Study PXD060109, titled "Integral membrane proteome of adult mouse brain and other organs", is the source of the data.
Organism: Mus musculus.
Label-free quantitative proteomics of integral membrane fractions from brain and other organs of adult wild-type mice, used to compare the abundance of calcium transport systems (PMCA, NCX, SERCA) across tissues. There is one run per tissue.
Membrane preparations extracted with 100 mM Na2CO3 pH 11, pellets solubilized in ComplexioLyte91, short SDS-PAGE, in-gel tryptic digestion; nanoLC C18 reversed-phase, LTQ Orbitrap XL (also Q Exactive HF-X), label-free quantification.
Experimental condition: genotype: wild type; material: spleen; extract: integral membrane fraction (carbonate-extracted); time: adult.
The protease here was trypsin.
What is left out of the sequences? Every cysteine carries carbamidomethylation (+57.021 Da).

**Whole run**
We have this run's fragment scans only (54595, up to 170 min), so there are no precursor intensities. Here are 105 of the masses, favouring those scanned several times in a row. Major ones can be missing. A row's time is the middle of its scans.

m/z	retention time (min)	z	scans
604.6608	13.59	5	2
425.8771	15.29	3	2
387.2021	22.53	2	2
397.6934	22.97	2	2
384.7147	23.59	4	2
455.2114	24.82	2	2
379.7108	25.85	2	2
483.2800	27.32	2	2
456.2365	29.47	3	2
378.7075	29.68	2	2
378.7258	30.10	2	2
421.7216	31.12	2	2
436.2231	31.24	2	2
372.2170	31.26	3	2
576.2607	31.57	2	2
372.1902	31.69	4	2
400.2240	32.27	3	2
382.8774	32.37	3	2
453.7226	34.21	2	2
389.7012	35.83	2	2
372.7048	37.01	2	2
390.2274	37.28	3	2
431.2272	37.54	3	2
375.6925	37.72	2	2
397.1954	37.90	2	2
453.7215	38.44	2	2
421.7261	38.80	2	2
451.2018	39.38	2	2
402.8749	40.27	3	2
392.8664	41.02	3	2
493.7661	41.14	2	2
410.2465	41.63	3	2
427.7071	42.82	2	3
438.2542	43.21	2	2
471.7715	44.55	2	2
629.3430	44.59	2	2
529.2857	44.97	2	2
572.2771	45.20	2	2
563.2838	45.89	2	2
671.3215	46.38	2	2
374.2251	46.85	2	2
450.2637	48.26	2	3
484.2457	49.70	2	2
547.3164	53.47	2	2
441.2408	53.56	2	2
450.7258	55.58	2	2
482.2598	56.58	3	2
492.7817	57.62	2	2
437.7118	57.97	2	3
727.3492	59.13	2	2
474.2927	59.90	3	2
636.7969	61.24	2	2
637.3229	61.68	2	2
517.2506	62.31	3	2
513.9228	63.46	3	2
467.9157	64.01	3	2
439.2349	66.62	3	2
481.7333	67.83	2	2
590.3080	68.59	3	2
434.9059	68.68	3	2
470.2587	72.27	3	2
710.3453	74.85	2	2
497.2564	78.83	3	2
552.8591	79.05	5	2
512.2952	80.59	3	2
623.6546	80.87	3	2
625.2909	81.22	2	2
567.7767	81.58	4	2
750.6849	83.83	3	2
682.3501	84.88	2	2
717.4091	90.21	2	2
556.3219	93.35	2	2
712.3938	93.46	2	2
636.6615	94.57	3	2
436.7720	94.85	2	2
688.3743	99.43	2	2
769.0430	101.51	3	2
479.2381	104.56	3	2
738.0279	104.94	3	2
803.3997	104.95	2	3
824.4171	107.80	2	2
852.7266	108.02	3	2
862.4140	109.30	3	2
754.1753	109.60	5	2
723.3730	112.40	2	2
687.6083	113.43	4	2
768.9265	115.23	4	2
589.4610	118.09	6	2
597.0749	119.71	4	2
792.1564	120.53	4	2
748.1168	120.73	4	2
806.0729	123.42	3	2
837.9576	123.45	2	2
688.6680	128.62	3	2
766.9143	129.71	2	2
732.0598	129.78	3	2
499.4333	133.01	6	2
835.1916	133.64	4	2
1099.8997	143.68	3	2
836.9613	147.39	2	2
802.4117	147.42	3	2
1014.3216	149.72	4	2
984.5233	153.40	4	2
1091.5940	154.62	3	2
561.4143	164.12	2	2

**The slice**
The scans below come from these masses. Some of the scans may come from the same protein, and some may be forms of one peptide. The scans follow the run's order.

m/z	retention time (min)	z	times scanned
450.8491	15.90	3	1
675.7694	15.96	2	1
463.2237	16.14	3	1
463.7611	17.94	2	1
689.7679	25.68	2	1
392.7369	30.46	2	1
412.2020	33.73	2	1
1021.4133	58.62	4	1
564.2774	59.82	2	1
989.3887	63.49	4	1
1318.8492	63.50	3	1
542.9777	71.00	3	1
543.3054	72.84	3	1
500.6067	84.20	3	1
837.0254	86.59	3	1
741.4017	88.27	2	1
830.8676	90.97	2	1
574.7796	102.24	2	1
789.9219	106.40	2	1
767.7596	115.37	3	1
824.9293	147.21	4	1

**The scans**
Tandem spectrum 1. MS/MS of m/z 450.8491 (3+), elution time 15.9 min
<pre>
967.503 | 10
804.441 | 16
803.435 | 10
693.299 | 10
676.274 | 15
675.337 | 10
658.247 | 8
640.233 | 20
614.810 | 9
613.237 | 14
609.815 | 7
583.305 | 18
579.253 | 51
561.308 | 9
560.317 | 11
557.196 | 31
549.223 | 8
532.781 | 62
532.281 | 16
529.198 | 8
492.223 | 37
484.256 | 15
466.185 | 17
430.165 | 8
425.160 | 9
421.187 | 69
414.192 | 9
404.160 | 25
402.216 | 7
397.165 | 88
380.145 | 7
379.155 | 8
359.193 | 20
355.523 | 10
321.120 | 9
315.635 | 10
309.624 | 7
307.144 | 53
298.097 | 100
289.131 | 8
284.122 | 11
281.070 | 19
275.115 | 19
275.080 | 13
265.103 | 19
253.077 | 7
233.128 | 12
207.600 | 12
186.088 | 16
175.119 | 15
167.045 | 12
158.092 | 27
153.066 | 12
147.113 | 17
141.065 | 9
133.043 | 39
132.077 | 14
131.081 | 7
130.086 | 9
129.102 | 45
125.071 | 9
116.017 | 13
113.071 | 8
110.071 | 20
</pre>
Suggested sequence: CHVCTNSANCK (confidence 0.99)
Source protein: Lymphocyte antigen 6D (Ly6d, P35459)
Interpreted peaks: 110.071 -> imm. H, 129.102 -> y1-18, 130.086 -> y1-17, 133.043 -> a1, 147.113 -> y1, 158.092 -> AN-28 internal, 186.088 -> AN internal, 275.080 -> NC internal, 289.131 -> y2-18, 298.097 -> b2, 307.144 -> y2, 379.155 -> b3-18, 397.165 -> b3, 404.160 -> y3-17, 421.187 -> y3, 430.165 -> b7^2, 492.223 -> y4, 529.198 -> a4, 557.196 -> b4, 579.253 -> y5, 640.233 -> b5-18, 658.247 -> b5, 676.274 -> y6-17, 693.299 -> y6

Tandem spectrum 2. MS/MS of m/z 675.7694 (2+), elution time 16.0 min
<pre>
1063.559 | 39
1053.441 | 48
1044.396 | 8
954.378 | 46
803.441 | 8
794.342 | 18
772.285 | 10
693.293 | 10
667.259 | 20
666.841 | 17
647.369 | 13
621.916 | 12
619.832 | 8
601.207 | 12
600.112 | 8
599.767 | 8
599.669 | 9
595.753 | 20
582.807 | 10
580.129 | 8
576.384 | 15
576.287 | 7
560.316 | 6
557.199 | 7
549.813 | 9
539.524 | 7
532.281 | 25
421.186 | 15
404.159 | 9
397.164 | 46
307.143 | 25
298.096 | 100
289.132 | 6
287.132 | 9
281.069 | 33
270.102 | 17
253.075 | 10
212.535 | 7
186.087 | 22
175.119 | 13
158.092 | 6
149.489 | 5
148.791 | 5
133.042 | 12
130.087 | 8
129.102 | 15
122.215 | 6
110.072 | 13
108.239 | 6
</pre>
The same neutral mass as scan 1, at another charge and at about the same time. The peaks in common include that scan's b2, b3, b4, y2, y3 and y6.
Suggested sequence: CHVCTNSANCK (confidence 0.99)
Source protein: Lymphocyte antigen 6D (Ly6d, P35459)
Interpreted peaks: 110.072 -> imm. H, 129.102 -> y1-18, 130.087 -> y1-17, 133.042 -> a1, 158.092 -> AN-28 internal, 186.087 -> AN internal, 270.102 -> a2, 289.132 -> y2-18, 298.096 -> b2, 307.143 -> y2, 397.164 -> b3, 404.159 -> y3-17, 421.186 -> y3, 557.199 -> b4, 595.753 -> y10^2, 667.259 -> precursor-17^2, 693.293 -> y6, 772.285 -> b6, 794.342 -> y7, 954.378 -> y8, 1044.396 -> b9, 1053.441 -> y9

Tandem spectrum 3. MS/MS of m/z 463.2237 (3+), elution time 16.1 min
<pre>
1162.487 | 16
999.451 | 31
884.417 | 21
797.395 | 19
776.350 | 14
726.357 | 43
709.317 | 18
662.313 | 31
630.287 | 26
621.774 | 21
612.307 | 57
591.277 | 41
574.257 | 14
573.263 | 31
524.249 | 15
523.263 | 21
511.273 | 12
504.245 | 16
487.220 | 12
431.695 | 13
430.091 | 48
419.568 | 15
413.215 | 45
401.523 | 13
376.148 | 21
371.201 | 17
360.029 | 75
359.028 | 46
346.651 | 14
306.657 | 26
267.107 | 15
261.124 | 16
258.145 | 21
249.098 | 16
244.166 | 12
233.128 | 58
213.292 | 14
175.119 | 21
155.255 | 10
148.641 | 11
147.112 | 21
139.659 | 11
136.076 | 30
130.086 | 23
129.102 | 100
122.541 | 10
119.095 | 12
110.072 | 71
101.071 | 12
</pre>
Suggested sequence: KPYDSANAQHEK (confidence 0.99)
Source protein: ELMO domain-containing protein 2 (Elmod2, Q8BGF6)
Interpreted peaks: 101.071 -> imm. Q, 110.072 -> imm. H, 129.102 -> y1-18, 130.086 -> y1-17, 136.076 -> imm. Y, 147.112 -> y1, 233.128 -> PY-28 internal, 249.098 -> HE-18 internal, 258.145 -> y2-18, 261.124 -> PY internal, 267.107 -> HE internal, 306.657 -> y5^2, 371.201 -> b3-18, 376.148 -> PYD internal, 413.215 -> y3, 487.220 -> b4-17, 504.245 -> b4, 523.263 -> y4-18, 524.249 -> y4-17, 573.263 -> b5-18, 574.257 -> b5-17, 591.277 -> b5, 612.307 -> y5, 621.774 -> y11-17^2, 630.287 -> y11^2, 662.313 -> b6, 709.317 -> y6-17, 726.357 -> y6, 776.350 -> b7, 797.395 -> y7, 884.417 -> y8, 999.451 -> y9

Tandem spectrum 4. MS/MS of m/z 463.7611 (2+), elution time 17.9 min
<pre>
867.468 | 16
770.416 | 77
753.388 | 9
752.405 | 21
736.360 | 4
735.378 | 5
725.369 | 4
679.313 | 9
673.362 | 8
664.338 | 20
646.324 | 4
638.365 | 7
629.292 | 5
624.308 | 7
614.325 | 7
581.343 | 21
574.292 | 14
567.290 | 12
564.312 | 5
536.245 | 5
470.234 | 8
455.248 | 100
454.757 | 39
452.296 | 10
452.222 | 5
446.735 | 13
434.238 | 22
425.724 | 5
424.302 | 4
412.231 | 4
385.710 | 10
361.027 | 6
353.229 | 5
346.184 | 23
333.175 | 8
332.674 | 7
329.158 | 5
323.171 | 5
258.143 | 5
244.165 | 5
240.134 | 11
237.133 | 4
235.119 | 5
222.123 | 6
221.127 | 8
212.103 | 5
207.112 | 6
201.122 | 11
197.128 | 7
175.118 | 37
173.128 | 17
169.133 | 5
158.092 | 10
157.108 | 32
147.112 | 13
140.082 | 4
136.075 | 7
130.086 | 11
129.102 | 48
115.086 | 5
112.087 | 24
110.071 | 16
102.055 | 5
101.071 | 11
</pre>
Suggested sequence: RPVVEGNR (confidence 0.99)
Source protein: Phospholipase (Pld1, D6RH77)
Interpreted peaks: 102.055 -> imm. E, 112.087 -> imm. R-17, 157.108 -> y1-18, 158.092 -> y1-17, 169.133 -> PV-28 internal, 175.118 -> y1, 197.128 -> PV internal, 237.133 -> b2-17, 329.158 -> y3-17, 346.184 -> y3, 353.229 -> b3, 385.710 -> y7^2, 424.302 -> a4, 452.296 -> b4, 454.757 -> precursor-18^2, 455.248 -> precursor-17^2, 564.312 -> b5-17, 574.292 -> y5, 581.343 -> b5, 638.365 -> b6, 673.362 -> y6, 735.378 -> b7-17, 752.405 -> b7, 753.388 -> y7-17, 770.416 -> y7

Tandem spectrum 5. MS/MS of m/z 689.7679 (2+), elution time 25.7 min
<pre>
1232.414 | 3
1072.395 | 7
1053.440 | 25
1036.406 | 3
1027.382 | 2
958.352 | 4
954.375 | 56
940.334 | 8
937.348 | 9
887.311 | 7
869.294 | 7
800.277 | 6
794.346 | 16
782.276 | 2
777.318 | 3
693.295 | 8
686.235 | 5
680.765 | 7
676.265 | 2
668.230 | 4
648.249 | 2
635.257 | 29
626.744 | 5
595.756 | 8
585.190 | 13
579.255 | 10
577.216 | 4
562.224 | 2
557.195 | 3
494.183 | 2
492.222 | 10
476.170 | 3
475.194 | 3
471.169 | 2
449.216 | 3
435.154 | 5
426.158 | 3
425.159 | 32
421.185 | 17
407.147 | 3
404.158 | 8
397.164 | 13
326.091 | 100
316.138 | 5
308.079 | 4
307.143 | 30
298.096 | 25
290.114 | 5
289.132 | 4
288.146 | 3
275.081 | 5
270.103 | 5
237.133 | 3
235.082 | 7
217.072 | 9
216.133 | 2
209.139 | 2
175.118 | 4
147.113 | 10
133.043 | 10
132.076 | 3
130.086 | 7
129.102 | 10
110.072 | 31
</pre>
Compared with scan 1, the neutral mass is about 28.00 Da heavier. Recurring here: scan 1's y1, y2, y3, y4, y5 and y6. Moved by the same mass: scan 1's b2 to 326.091, b3 to 425.159, b4 to 585.190, b5 to 686.235.
Suggested sequence: [Formyl]-CHVCTNSANCK (confidence 0.90)
Source protein: Lymphocyte antigen 6D (Ly6d, P35459)
Interpreted peaks: 110.072 -> imm. H, 129.102 -> y1-18, 130.086 -> y1-17, 133.043 -> imm. C(cam), 147.113 -> y1, 209.139 -> HV-28 internal, 237.133 -> HV internal, 275.081 -> NC internal, 289.132 -> y2-18, 290.114 -> y2-17, 298.096 -> a2, 307.143 -> y2, 308.079 -> b2-18, 326.091 -> b2, 397.164 -> a3, 404.158 -> y3-17, 407.147 -> b3-18, 421.185 -> y3, 425.159 -> b3, 435.154 -> b7-18^2, 471.169 -> b8-17^2, 475.194 -> y4-17, 492.222 -> y4, 557.195 -> a4, 562.224 -> y5-17, 579.255 -> y5, 585.190 -> b4, 595.756 -> y10^2, 668.230 -> b5-18, 676.265 -> y6-17, 680.765 -> precursor-18^2, 686.235 -> b5, 693.295 -> y6, 777.318 -> y7-17, 782.276 -> b6-18, 794.346 -> y7, 800.277 -> b6, 869.294 -> b7-18, 887.311 -> b7, 937.348 -> y8-17, 940.334 -> b8-18, 954.375 -> y8, 958.352 -> b8, 1036.406 -> y9-17, 1053.440 -> y9, 1072.395 -> b9, 1232.414 -> b10

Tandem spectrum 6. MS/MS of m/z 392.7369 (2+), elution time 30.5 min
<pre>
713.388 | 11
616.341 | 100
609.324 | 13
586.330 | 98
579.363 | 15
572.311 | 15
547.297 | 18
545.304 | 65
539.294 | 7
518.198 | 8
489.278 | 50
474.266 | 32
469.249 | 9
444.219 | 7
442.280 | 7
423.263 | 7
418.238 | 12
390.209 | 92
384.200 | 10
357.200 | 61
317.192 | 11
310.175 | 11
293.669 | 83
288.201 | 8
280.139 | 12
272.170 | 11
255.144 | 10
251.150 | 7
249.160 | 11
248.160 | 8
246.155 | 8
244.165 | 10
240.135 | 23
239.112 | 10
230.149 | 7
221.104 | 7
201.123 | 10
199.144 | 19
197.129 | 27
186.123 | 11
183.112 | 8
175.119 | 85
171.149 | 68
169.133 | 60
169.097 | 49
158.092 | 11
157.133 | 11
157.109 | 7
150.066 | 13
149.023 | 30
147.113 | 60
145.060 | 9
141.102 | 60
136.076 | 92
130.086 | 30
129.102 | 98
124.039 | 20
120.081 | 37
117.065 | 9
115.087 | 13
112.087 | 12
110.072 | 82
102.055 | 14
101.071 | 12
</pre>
Suggested sequence: VVPVGASR (confidence 0.70)
Source protein: Suppressor of SWI4 1 homolog (Ppan, Q91YU8), if the peptide is right
Interpreted peaks: 112.087 -> imm. R-17, 157.109 -> y1-18, 158.092 -> y1-17, 171.149 -> a2, 175.119 -> y1, 199.144 -> b2, 293.669 -> y6^2, 390.209 -> y4, 489.278 -> y5, 586.330 -> y6

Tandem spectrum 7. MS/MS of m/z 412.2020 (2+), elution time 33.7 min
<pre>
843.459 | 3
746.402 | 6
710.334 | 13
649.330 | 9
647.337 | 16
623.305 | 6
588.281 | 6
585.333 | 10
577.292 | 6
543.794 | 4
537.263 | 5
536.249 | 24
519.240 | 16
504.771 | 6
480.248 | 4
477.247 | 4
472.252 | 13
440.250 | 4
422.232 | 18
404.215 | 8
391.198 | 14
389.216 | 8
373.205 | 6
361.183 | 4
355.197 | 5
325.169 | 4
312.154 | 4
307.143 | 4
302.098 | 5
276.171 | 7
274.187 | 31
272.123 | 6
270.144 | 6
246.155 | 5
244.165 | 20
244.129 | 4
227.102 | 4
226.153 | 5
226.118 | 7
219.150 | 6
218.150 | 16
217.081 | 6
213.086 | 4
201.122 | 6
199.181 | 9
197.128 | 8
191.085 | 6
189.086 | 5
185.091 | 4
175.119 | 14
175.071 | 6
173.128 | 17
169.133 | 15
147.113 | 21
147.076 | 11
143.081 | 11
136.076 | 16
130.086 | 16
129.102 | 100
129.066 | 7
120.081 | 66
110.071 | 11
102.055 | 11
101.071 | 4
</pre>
Suggested sequence: SSIM[Oxidation]DVR (confidence 0.99)
Source protein: BOS complex subunit NCLN (Ncln, Q8VCM8)
Interpreted peaks: 147.076 -> a2, 175.071 -> b2, 175.119 -> y1, 270.144 -> b3-18, 274.187 -> y2, 325.169 -> y5^2, 389.216 -> y3, 472.252 -> y4-64, 536.249 -> y4, 585.333 -> y5-64, 649.330 -> y5
Likely interfering peptide: FKDPVKDGEAK (3+, m/z 411.89): 147.113 -> y1, 218.150 -> y2, 276.171 -> b2, 391.198 -> b3, 404.215 -> y4, 519.240 -> y5, 647.337 -> y6, 746.402 -> y7, 843.459 -> y8

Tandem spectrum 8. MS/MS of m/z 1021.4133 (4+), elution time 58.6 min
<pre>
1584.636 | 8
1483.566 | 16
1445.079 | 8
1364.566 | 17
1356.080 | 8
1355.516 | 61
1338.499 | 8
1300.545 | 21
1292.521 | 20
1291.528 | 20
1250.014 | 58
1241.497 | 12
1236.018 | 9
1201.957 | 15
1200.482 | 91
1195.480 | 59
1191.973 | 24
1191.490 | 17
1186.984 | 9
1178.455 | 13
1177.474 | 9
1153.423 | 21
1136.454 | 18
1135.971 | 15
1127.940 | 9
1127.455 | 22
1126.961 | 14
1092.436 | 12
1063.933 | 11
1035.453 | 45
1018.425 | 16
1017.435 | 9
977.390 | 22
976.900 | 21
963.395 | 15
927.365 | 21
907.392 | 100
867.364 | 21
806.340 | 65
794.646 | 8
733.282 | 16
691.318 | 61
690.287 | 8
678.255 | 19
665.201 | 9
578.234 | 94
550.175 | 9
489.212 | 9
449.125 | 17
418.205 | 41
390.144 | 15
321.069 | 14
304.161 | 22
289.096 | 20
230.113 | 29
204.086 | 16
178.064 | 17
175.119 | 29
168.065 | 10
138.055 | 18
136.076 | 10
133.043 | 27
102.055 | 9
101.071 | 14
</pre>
Suggested sequence: KECANSCTSDYSQQGHVSSGSEVTQCCQTDLCNER (confidence 0.99)
Source protein: Lymphocyte antigen 6D (Ly6d, P35459)
Interpreted peaks: 101.071 -> imm. Q, 102.055 -> imm. E, 133.043 -> imm. C(cam), 136.076 -> imm. Y, 175.119 -> y1, 230.113 -> TQ internal, 289.096 -> QC internal, 304.161 -> y2, 321.069 -> CC internal, 390.144 -> TQC internal, 418.205 -> y3, 449.125 -> QCC internal, 489.212 -> b4, 550.175 -> TQCC internal, 578.234 -> y4, 678.255 -> y10^2, 690.287 -> b6, 691.318 -> y5, 733.282 -> y11-18^2, 806.340 -> y6, 867.364 -> b24^3, 907.392 -> y7, 927.365 -> b16^2, 963.395 -> b26^3, 976.900 -> b17^2, 1017.435 -> y8-18, 1018.425 -> y8-17, 1035.453 -> y8, 1063.933 -> b19^2, 1092.436 -> b20^2, 1126.961 -> b21-18^2, 1127.455 -> b21-17^2, 1135.971 -> b21^2, 1153.423 -> b10, 1177.474 -> y9-18, 1178.455 -> y9-17, 1191.490 -> b22-18^2, 1191.973 -> b22-17^2, 1195.480 -> y9, 1200.482 -> b22^2, 1241.497 -> b23-17^2, 1250.014 -> b23^2, 1291.528 -> b24-18^2, 1300.545 -> b24^2, 1338.499 -> y10-17, 1355.516 -> y10, 1364.566 -> b25^2, 1483.566 -> y11, 1584.636 -> y12

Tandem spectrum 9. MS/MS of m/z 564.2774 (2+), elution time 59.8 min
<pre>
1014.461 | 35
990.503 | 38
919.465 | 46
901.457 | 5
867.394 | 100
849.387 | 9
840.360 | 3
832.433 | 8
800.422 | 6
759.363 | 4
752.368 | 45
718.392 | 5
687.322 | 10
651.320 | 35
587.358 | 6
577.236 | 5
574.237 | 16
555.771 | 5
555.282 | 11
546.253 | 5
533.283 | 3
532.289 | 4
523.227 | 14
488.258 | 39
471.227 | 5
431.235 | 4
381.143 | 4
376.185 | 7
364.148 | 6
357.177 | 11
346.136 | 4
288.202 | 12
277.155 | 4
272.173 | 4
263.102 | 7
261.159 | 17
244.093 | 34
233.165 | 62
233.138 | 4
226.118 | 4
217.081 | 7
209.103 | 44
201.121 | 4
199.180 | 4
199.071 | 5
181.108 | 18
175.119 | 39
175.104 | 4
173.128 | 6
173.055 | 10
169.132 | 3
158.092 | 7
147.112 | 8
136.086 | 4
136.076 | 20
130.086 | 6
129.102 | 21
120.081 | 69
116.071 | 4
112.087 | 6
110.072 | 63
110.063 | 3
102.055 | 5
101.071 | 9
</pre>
Suggested sequence: IFDTYGGAQR (confidence 0.99)
Source protein: ELMO domain-containing protein 2 (Elmod2, Q8BGF6)
Interpreted peaks: 101.071 -> imm. Q, 112.087 -> imm. R-17, 120.081 -> imm. F, 136.076 -> imm. Y, 158.092 -> y1-17, 175.119 -> y1, 199.071 -> DT-18 internal, 217.081 -> DT internal, 233.165 -> a2, 261.159 -> b2, 263.102 -> FD internal, 346.136 -> FDT-18 internal, 364.148 -> FDT internal, 376.185 -> b3, 431.235 -> y4, 471.227 -> y5-17, 488.258 -> y5, 651.320 -> y6, 752.368 -> y7, 849.387 -> y8-18, 867.394 -> y8, 1014.461 -> y9

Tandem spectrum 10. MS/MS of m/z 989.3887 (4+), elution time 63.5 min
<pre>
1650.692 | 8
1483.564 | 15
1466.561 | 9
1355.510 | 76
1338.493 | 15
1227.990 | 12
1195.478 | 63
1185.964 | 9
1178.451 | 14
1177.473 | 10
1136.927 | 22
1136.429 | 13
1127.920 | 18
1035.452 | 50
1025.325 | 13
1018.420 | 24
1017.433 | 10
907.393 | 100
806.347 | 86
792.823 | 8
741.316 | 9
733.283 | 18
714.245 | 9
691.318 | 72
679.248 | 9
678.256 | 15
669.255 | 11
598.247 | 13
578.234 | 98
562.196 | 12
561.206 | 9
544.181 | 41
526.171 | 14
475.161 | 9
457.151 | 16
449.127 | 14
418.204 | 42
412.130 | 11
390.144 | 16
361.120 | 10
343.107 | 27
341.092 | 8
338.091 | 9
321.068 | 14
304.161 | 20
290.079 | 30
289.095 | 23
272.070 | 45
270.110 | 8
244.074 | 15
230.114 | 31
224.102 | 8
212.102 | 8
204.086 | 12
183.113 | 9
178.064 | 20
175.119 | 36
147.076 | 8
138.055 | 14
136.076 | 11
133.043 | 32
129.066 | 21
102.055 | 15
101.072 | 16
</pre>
Against scan 8, the neutral mass is about 128.10 Da lighter. Shared peaks include scan 8's y5, y6, y7, y8, y9, y10, y10^2 and y11. Moved by the same mass, divided by the ion's charge: that scan's b4 to 361.120 (b3 here), b6 to 562.196 (b5 here), b10 to 1025.325 (b9 here), b22^2 to 1136.429 (b21^2 here), b23^2 to 1185.964 (b22^2 here).
Suggested sequence: ECANSCTSDYSQQGHVSSGSEVTQCCQTDLCNER (confidence 0.99)
Source protein: Lymphocyte antigen 6D (Ly6d, P35459)
Interpreted peaks: 101.072 -> imm. Q, 102.055 -> a1, 133.043 -> imm. C(cam), 136.076 -> imm. Y, 175.119 -> y1, 212.102 -> TQ-18 internal, 230.114 -> TQ internal, 272.070 -> b2-18, 289.095 -> QC internal, 290.079 -> b2, 304.161 -> y2, 321.068 -> CC internal, 343.107 -> b3-18, 361.120 -> b3, 390.144 -> TQC internal, 418.204 -> y3, 449.127 -> QCC internal, 457.151 -> b4-18, 475.161 -> b4, 544.181 -> b5-18, 561.206 -> y4-17, 562.196 -> b5, 578.234 -> y4, 598.247 -> y9^2, 669.255 -> y10-18^2, 678.256 -> y10^2, 691.318 -> y5, 733.283 -> y11-18^2, 806.347 -> y6, 907.393 -> y7, 1017.433 -> y8-18, 1018.420 -> y8-17, 1025.325 -> b9, 1035.452 -> y8, 1127.920 -> b21-17^2, 1136.429 -> b21^2, 1136.927 -> b21^2 13C, 1177.473 -> y9-18, 1178.451 -> y9-17, 1185.964 -> b22^2, 1195.478 -> y9, 1338.493 -> y10-17, 1355.510 -> y10, 1466.561 -> y11-17, 1483.564 -> y11

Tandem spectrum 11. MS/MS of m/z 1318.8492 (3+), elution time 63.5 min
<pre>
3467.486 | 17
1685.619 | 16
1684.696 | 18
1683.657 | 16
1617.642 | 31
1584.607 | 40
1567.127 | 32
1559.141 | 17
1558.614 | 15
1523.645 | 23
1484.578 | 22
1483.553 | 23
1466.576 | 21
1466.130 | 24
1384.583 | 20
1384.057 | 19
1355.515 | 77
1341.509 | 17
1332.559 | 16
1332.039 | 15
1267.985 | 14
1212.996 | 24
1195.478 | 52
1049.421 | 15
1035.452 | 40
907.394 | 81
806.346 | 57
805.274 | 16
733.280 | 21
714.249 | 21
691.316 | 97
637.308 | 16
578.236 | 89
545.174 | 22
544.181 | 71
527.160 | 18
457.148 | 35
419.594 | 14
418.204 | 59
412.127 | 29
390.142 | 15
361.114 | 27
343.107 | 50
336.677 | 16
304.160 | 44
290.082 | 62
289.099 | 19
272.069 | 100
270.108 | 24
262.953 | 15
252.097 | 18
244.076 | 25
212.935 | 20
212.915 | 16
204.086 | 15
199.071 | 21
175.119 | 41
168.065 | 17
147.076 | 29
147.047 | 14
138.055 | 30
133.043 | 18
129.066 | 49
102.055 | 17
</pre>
Same neutral mass as scan 10, in a different charge state and at about the same time. Shared peaks include that scan's y4, y5, y6, y7, y8, y9, y10 and y11.
Suggested sequence: ECANSCTSDYSQQGHVSSGSEVTQCCQTDLCNER (confidence 0.90)
Source protein: Lymphocyte antigen 6D (Ly6d, P35459)
Interpreted peaks: 102.055 -> a1, 133.043 -> imm. C(cam), 175.119 -> y1, 272.069 -> b2-18, 290.082 -> b2, 304.160 -> y2, 343.107 -> b3-18, 361.114 -> b3, 390.142 -> TQC internal, 418.204 -> y3, 457.148 -> b4-18, 544.181 -> b5-18, 545.174 -> b5-17, 578.236 -> y4, 691.316 -> y5, 733.280 -> y11-18^2, 805.274 -> b7-18, 806.346 -> y6, 907.394 -> y7, 1035.452 -> y8, 1195.478 -> y9, 1332.039 -> y23-17^2, 1355.515 -> y10, 1384.057 -> y24^2, 1483.553 -> y11, 1584.607 -> y12, 1683.657 -> y13

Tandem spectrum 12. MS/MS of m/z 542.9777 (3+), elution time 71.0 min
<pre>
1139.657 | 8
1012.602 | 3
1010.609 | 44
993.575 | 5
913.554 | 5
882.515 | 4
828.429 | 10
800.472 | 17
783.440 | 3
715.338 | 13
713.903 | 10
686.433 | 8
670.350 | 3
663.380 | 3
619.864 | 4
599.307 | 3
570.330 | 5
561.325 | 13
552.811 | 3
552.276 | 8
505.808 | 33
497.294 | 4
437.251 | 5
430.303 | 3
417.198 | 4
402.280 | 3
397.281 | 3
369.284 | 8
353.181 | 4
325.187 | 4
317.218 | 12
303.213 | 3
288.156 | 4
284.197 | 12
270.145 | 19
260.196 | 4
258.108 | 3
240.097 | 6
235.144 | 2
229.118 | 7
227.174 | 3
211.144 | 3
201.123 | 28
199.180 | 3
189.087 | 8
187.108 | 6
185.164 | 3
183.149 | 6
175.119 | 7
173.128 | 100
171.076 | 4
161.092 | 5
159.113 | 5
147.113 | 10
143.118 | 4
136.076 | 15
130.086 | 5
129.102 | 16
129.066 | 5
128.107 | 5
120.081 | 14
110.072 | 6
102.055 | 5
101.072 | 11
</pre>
Suggested sequence: TVTSVEPLNGNLVRK (confidence 0.99)
Source protein: Lymphocyte antigen 6D (Ly6d, P35459)
Interpreted peaks: 102.055 -> imm. E, 129.102 -> y1-18, 130.086 -> y1-17, 147.113 -> y1, 159.113 -> SV-28 internal, 161.092 -> TS-28 internal, 171.076 -> TS-18 internal, 173.128 -> a2, 183.149 -> PL-28 internal, 187.108 -> SV internal, 189.087 -> TS internal, 201.123 -> b2, 211.144 -> PL internal, 229.118 -> VE internal, 270.145 -> VTS-18 internal, 288.156 -> VTS internal, 303.213 -> y2, 325.187 -> PLN internal, 402.280 -> y3, 417.198 -> TSVE internal, 497.294 -> y9-17^2, 505.808 -> y9^2, 561.325 -> y10-18^2, 570.330 -> y10^2, 599.307 -> b6-18, 619.864 -> y11^2, 663.380 -> y12^2, 686.433 -> y6, 713.903 -> y13^2, 783.440 -> y7-17, 800.472 -> y7, 913.554 -> y8, 993.575 -> y9-17, 1010.609 -> y9, 1139.657 -> y10

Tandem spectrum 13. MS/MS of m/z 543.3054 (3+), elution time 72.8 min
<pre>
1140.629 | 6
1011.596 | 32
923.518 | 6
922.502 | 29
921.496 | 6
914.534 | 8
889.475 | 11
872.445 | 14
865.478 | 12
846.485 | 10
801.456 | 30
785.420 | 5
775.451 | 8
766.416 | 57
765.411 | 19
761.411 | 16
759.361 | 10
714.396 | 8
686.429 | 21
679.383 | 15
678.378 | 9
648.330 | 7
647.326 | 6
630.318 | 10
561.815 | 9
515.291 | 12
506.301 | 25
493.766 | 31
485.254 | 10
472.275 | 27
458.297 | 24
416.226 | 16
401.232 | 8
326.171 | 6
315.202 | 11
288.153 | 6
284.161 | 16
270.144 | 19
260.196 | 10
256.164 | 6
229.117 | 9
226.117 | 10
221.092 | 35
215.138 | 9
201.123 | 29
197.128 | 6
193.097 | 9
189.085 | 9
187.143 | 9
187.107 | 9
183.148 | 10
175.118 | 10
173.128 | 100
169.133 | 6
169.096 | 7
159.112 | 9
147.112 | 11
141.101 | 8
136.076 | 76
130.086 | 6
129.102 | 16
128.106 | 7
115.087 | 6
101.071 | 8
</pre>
Against scan 12, the neutral mass is about 0.98 Da heavier. Shared peaks include that scan's b2, y1 and y6. Moved by the same mass, divided by the ion's charge: scan 12's y7 to 801.456, y8 to 914.534, y9 to 1011.596, y9^2 to 506.301, y10 to 1140.629.
Suggested sequence: TVTSVEPLN[Deamidated]GNLVRK (confidence 0.99)
Source protein: Lymphocyte antigen 6D (Ly6d, P35459)
Interpreted peaks: 129.102 -> y1-18, 130.086 -> y1-17, 147.112 -> y1, 173.128 -> a2, 201.123 -> b2, 270.144 -> VTS-18 internal, 284.161 -> b3-18, 288.153 -> VTS internal, 326.171 -> VEP internal, 401.232 -> y7^2, 506.301 -> y9^2, 561.815 -> y10-18^2, 686.429 -> y6, 714.396 -> y13^2, 801.456 -> y7, 914.534 -> y8, 1011.596 -> y9, 1140.629 -> y10

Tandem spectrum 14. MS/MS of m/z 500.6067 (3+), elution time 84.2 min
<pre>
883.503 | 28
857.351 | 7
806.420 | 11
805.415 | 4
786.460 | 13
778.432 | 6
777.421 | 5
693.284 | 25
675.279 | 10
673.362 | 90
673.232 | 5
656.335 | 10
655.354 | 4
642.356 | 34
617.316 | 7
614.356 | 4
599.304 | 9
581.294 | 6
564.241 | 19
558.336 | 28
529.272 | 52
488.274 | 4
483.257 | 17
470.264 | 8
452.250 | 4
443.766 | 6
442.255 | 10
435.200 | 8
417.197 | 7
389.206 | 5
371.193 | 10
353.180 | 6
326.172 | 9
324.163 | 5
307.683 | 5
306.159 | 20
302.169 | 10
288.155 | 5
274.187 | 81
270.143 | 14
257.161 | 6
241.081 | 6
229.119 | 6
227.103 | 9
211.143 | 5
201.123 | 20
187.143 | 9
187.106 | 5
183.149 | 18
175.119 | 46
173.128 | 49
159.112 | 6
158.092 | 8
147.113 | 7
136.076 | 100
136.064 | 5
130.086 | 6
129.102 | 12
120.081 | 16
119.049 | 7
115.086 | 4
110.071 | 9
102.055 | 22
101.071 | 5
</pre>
Compared with scan 13, this peptide measures about 128.10 Da lighter. Recurring here: that scan's b2. Moved by the same mass, divided by the ion's charge: that scan's y6 to 558.336 (y5 here), y7 to 673.362 (y6 here), y9 to 883.503 (y8 here), y9^2 to 442.255 (y8^2 here).
Suggested sequence: TVTSVEPLN[Deamidated]GNLVR (confidence 0.99)
Source protein: Lymphocyte antigen 6D (Ly6d, P35459)
Interpreted peaks: 102.055 -> imm. E, 158.092 -> y1-17, 159.112 -> SV-28 internal, 173.128 -> a2, 175.119 -> y1, 183.149 -> PL-28 internal, 187.106 -> SV internal, 201.123 -> b2, 211.143 -> PL internal, 227.103 -> EP internal, 229.119 -> VE internal, 257.161 -> y2-17, 270.143 -> VTS-18 internal, 274.187 -> y2, 288.155 -> VTS internal, 302.169 -> b3, 326.172 -> VEP internal, 371.193 -> b4-18, 389.206 -> b4, 417.197 -> TSVE internal, 442.255 -> y8^2, 470.264 -> b5-18, 488.274 -> b5, 558.336 -> y5, 599.304 -> b6-18, 617.316 -> b6, 656.335 -> y6-17, 673.362 -> y6, 786.460 -> y7, 883.503 -> y8

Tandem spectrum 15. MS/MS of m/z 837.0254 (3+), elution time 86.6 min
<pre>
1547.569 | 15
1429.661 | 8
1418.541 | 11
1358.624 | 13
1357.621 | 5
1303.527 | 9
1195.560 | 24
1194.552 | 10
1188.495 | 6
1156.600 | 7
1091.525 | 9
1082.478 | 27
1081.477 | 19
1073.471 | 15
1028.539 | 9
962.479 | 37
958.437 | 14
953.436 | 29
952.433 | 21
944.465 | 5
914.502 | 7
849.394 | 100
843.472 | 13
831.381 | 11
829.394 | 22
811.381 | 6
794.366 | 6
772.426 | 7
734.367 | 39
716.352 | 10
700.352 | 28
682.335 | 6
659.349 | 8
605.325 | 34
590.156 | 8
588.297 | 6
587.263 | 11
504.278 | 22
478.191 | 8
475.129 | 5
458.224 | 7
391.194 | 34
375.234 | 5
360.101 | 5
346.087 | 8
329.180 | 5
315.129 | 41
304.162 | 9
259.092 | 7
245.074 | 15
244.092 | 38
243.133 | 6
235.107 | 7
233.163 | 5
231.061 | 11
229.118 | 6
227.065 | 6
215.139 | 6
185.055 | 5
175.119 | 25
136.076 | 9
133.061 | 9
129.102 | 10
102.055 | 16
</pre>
Suggested sequence: KAEEELEEDDDDELDETLSER (confidence 0.99)
Source protein: Mitochondrial import receptor subunit TOM22 homolog (Tomm22, Q9CPQ3)
Interpreted peaks: 102.055 -> imm. E, 175.119 -> y1, 215.139 -> TL internal, 229.118 -> LD internal, 231.061 -> DD internal, 243.133 -> EL internal, 259.092 -> EE internal, 304.162 -> y2, 329.180 -> b3, 346.087 -> DDD internal, 360.101 -> EDD internal, 391.194 -> y3, 458.224 -> b4, 475.129 -> EDDD internal, 504.278 -> y4, 587.263 -> b5, 588.297 -> y5-17, 605.325 -> y5, 682.335 -> b6-18, 700.352 -> b6, 716.352 -> y6-18, 734.367 -> y6, 811.381 -> b7-18, 829.394 -> b7, 831.381 -> y7-18, 849.394 -> y7, 944.465 -> y8-18, 958.437 -> b8, 962.479 -> y8, 1073.471 -> b9, 1091.525 -> y9, 1188.495 -> b10, 1303.527 -> b11, 1418.541 -> b12, 1547.569 -> b13

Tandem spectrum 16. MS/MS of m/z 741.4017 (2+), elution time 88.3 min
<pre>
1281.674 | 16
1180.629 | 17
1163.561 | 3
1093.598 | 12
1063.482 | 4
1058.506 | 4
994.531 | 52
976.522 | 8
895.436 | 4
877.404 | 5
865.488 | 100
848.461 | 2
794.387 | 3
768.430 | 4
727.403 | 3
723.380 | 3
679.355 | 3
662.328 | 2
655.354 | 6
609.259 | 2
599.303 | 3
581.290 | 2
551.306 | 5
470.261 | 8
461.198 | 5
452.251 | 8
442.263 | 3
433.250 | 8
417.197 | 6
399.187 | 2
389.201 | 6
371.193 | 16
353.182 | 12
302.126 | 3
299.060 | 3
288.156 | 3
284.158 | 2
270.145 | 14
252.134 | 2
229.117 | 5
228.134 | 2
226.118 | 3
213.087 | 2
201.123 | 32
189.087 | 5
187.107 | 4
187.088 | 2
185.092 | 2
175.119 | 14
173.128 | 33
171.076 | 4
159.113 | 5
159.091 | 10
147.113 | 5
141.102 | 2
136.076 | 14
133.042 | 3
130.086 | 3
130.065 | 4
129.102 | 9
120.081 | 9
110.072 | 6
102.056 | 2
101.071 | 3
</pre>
Suggested sequence: TVTSVEPLN[Ammonia-loss]GNLVR (confidence 0.35) or TVTSVEPLNGN[Ammonia-loss]LVR (confidence 0.35)
Source protein: Lymphocyte antigen 6D (Ly6d, P35459), if the peptide is right
Interpreted peaks, taking the likeliest candidate: 102.056 -> imm. E, 159.113 -> SV-28 internal, 171.076 -> TS-18 internal, 173.128 -> a2, 175.119 -> y1, 187.107 -> SV internal, 189.087 -> TS internal, 201.123 -> b2, 228.134 -> NL internal, 229.117 -> VE internal, 270.145 -> VTS-18 internal, 284.158 -> b3-18, 288.156 -> VTS internal, 371.193 -> b4-18, 389.201 -> b4, 417.197 -> TSVE internal, 433.250 -> y8^2, 470.261 -> b5-18, 599.303 -> b6-18, 655.354 -> y6, 768.430 -> y7, 848.461 -> y8-17, 865.488 -> y8, 976.522 -> y9-18, 994.531 -> y9, 1093.598 -> y10, 1180.629 -> y11, 1281.674 -> y12

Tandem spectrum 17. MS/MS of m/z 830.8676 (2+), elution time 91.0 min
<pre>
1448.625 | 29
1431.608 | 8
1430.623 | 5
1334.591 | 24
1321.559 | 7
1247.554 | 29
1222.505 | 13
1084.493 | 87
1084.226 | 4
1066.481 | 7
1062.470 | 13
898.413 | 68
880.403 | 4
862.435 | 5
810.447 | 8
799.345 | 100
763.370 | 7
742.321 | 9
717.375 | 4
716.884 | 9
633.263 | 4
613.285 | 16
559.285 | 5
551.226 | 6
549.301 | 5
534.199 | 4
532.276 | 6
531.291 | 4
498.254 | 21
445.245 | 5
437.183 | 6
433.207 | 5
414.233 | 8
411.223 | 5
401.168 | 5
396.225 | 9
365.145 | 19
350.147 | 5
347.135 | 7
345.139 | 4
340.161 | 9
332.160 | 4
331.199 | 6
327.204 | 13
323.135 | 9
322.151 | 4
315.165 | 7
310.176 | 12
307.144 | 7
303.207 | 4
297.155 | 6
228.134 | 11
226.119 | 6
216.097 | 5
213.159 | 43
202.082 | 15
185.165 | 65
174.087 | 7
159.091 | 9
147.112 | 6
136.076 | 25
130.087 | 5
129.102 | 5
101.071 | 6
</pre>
Suggested sequence: NPQVCPSNFYFCK (confidence 0.90)
Source protein: Lymphocyte antigen 6D (Ly6d, P35459)
Interpreted peaks: 101.071 -> imm. Q, 129.102 -> y1-18, 130.087 -> y1-17, 136.076 -> imm. Y, 147.112 -> y1, 307.144 -> y2, 322.151 -> b3-18, 323.135 -> b3-17, 340.161 -> b3, 437.183 -> y3-17, 1062.470 -> y8, 1222.505 -> y9, 1321.559 -> y10, 1431.608 -> y11-18

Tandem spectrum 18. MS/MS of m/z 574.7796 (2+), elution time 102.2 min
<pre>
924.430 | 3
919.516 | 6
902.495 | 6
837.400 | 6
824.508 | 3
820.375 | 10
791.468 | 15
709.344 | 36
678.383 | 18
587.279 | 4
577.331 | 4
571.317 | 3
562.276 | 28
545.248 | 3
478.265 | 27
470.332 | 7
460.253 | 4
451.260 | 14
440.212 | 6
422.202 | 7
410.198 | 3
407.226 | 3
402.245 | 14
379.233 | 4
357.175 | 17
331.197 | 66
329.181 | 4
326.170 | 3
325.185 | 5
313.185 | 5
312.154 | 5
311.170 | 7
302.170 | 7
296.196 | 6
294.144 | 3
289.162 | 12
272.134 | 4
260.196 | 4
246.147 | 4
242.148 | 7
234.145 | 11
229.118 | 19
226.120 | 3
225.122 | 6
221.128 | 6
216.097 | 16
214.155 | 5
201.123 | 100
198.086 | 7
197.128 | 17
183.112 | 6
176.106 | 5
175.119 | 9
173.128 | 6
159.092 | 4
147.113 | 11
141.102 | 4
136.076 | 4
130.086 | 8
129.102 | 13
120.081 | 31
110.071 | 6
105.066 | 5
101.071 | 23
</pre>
Suggested sequence: [Gln->pyro-Glu]-QLSQFCLNR (confidence 0.99)
Source protein: FXYD domain-containing ion transport regulator 5 (Fxyd5, P97808)
Interpreted peaks: 101.071 -> imm. Q, 120.081 -> imm. F, 175.119 -> y1, 197.128 -> a2, 225.122 -> b2, 272.134 -> y2-17, 289.162 -> y2, 294.144 -> b3-18, 311.170 -> LSQ-18 internal, 312.154 -> b3, 329.181 -> LSQ internal, 402.245 -> y3, 422.202 -> b4-18, 440.212 -> b4, 545.248 -> y4-17, 562.276 -> y4, 587.279 -> b5, 709.344 -> y5, 820.375 -> y6-17, 837.400 -> y6, 924.430 -> y7
Likely interfering peptide: DIQLTVFPSK (2+, m/z 574.32): 147.113 -> y1, 229.118 -> b2, 234.145 -> y2, 331.197 -> y3, 357.175 -> b3, 478.265 -> y4, 577.331 -> y5, 678.383 -> y6, 791.468 -> y7, 919.516 -> y8

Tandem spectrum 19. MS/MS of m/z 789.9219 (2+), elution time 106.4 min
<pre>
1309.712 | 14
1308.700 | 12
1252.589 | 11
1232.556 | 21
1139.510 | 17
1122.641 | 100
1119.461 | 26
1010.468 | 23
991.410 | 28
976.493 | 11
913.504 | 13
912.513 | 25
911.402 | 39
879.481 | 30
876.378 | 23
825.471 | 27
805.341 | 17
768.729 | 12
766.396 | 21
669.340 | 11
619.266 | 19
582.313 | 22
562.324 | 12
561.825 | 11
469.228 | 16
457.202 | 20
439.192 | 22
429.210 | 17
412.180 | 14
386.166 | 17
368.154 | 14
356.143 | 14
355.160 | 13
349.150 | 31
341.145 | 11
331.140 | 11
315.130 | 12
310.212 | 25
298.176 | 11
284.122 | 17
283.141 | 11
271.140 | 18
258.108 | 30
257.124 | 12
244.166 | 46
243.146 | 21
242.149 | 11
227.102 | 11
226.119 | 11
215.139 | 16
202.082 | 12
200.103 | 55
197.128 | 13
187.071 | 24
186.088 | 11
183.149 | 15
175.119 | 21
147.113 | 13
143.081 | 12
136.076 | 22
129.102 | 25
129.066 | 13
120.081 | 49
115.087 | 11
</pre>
Suggested sequence: AAGAGEPLSPEELLPK (confidence 0.99)
Source protein: Mitochondrial import receptor subunit TOM22 homolog (Tomm22, Q9CPQ3)
Interpreted peaks: 115.087 -> a2, 129.102 -> y1-18, 143.081 -> b2, 147.113 -> y1, 186.088 -> GAG internal, 200.103 -> b3, 243.146 -> a4, 244.166 -> y2, 257.124 -> AGAG internal, 258.108 -> AGE internal, 271.140 -> b4, 284.122 -> GEP internal, 298.176 -> PLS internal, 315.130 -> GAGE internal, 355.160 -> AGEP internal, 356.143 -> PEE internal, 429.210 -> a6, 439.192 -> b6-18, 457.202 -> b6, 469.228 -> PEEL internal, 561.825 -> y10^2, 562.324 -> y10^2 13C, 582.313 -> PEELL internal, 825.471 -> y7, 1122.641 -> y10, 1308.700 -> y12, 1309.712 -> y12 13C

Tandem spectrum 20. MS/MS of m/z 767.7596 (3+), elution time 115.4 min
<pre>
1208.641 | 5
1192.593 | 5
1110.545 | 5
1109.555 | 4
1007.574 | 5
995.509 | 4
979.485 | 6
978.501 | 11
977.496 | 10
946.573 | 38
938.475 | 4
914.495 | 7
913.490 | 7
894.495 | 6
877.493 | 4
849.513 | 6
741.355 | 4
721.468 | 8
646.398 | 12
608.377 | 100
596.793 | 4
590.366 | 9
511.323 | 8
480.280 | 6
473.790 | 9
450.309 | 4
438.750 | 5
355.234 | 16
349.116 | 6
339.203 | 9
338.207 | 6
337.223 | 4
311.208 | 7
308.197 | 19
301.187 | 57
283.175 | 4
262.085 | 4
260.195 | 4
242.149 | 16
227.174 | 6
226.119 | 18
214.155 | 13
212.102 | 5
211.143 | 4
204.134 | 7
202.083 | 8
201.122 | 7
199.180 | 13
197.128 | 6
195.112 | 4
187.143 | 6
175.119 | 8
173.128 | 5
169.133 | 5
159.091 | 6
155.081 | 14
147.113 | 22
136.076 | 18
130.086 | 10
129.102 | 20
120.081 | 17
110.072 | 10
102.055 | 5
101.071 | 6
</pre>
Suggested sequence: QILLGPNTGLSGGM[Oxidation]PGALPPLPGK (confidence 0.99)
Source protein: Mitochondrial import receptor subunit TOM22 homolog (Tomm22, Q9CPQ3)
Interpreted peaks: 101.071 -> a1, 129.102 -> y1-18, 130.086 -> y1-17, 147.113 -> y1, 155.081 -> GP internal, 173.128 -> LS-28 internal, 195.112 -> PP internal, 199.180 -> IL-28 internal, 201.122 -> LS internal, 202.083 -> SGG internal, 204.134 -> y2, 211.143 -> LP internal, 212.102 -> PN internal, 214.155 -> a2, 226.119 -> PGA internal, 227.174 -> IL internal, 242.149 -> b2, 262.085 -> GGM[Oxidation] internal, 283.175 -> y3-18, 301.187 -> y3, 308.197 -> LPP internal, 337.223 -> b3-18, 338.207 -> b3-17, 339.203 -> PGAL internal, 349.116 -> SGGM[Oxidation] internal, 355.234 -> b3, 450.309 -> b4-18, 473.790 -> y10^2, 511.323 -> y5, 608.377 -> y6, 721.468 -> y7, 849.513 -> y9, 894.495 -> b9, 946.573 -> y10

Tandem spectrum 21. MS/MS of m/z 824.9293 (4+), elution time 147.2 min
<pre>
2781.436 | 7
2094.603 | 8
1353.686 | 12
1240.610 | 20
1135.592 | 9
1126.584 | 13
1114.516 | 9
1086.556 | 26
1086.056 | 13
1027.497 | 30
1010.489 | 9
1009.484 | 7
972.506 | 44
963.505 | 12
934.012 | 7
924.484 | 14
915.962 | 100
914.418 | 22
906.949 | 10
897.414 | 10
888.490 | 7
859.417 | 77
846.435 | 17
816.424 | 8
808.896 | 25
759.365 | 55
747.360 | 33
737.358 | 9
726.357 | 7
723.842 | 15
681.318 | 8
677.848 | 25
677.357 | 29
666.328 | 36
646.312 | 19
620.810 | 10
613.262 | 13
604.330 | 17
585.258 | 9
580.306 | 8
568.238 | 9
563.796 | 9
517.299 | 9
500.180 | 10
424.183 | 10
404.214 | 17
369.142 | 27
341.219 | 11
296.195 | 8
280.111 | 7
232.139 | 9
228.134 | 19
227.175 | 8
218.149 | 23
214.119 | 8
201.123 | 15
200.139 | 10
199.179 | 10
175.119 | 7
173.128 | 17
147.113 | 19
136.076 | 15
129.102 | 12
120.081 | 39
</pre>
Suggested sequence: LGDQGNLSELVNLILTVADGDRDGQVSLGEAK (confidence 0.99)
Source protein: Divergent protein kinase domain 1A (Dipk1a, Q9D6I7)
Interpreted peaks: 129.102 -> y1-18, 147.113 -> y1, 199.179 -> LI-28 internal, 200.139 -> y2-18, 201.123 -> y2-17, 214.119 -> VN internal, 218.149 -> y2, 227.175 -> LI internal, 228.134 -> NL internal, 341.219 -> NLI internal, 404.214 -> y4, 517.299 -> y5, 568.238 -> b6-17, 580.306 -> y11^2, 585.258 -> b6, 604.330 -> y6, 666.328 -> y13^2, 681.318 -> b7-17, 723.842 -> y14^2, 759.365 -> y15^2, 808.896 -> y16^2, 859.417 -> y17^2, 888.490 -> y9, 906.949 -> y18-18^2, 914.418 -> b9, 915.962 -> y18^2, 963.505 -> y19-18^2, 972.506 -> y19^2, 1009.484 -> b10-18, 1010.489 -> b10-17, 1027.497 -> b10, 1086.056 -> y21^2, 1086.556 -> y21^2 13C, 1126.584 -> b11, 1135.592 -> y22^2, 1240.610 -> b12, 1353.686 -> b13

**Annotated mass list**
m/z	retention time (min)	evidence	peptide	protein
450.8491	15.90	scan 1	CHVCTNSANCK	Ly6d
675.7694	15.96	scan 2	CHVCTNSANCK	Ly6d
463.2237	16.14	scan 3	KPYDSANAQHEK	Elmod2
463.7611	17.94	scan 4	RPVVEGNR	Pld1
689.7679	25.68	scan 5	[Formyl]-CHVCTNSANCK	Ly6d
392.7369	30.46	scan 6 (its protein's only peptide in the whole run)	VVPVGASR (uncertain)	Ppan, if the peptide is right (rests on one peptide)
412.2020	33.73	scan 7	SSIM[Oxidation]DVR	Ncln
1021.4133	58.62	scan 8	KECANSCTSDYSQQGHVSSGSEVTQCCQTDLCNER	Ly6d
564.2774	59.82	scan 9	IFDTYGGAQR	Elmod2
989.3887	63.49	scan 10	ECANSCTSDYSQQGHVSSGSEVTQCCQTDLCNER	Ly6d
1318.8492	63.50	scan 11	ECANSCTSDYSQQGHVSSGSEVTQCCQTDLCNER	Ly6d
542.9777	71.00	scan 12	TVTSVEPLNGNLVRK	Ly6d
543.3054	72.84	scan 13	TVTSVEPLN[Deamidated]GNLVRK	Ly6d
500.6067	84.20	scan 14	TVTSVEPLN[Deamidated]GNLVR	Ly6d
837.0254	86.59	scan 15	KAEEELEEDDDDELDETLSER	Tomm22
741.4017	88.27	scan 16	TVTSVEPLN[Ammonia-loss]GNLVR (only a guess)	Ly6d, if the peptide is right
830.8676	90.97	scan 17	NPQVCPSNFYFCK	Ly6d
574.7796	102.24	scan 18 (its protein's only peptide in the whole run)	[Gln->pyro-Glu]-QLSQFCLNR	Fxyd5 (rests on one peptide)
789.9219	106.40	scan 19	AAGAGEPLSPEELLPK	Tomm22
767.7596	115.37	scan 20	QILLGPNTGLSGGM[Oxidation]PGALPPLPGK	Tomm22
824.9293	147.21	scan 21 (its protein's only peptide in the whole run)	LGDQGNLSELVNLILTVADGDRDGQVSLGEAK	Dipk1a (rests on one peptide)

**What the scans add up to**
- Scans 1, 2, 5, 8, 10, 11, 12, 13, 14 and 17: 6 peptides of Lymphocyte antigen 6D (Ly6d, P35459). These scans cover residues 23-95 of its 127 residues. Scan 16 may belong here too.
- Scans 3 and 9: 2 peptides of ELMO domain-containing protein 2 (Elmod2, Q8BGF6). These scans cover residues 34-43 and 118-129 of its 293 residues.
- Scans 15, 19 and 20: 3 peptides of Mitochondrial import receptor subunit TOM22 homolog (Tomm22, Q9CPQ3). These scans cover residues 7-22, 27-47 and 118-141 of its 142 residues.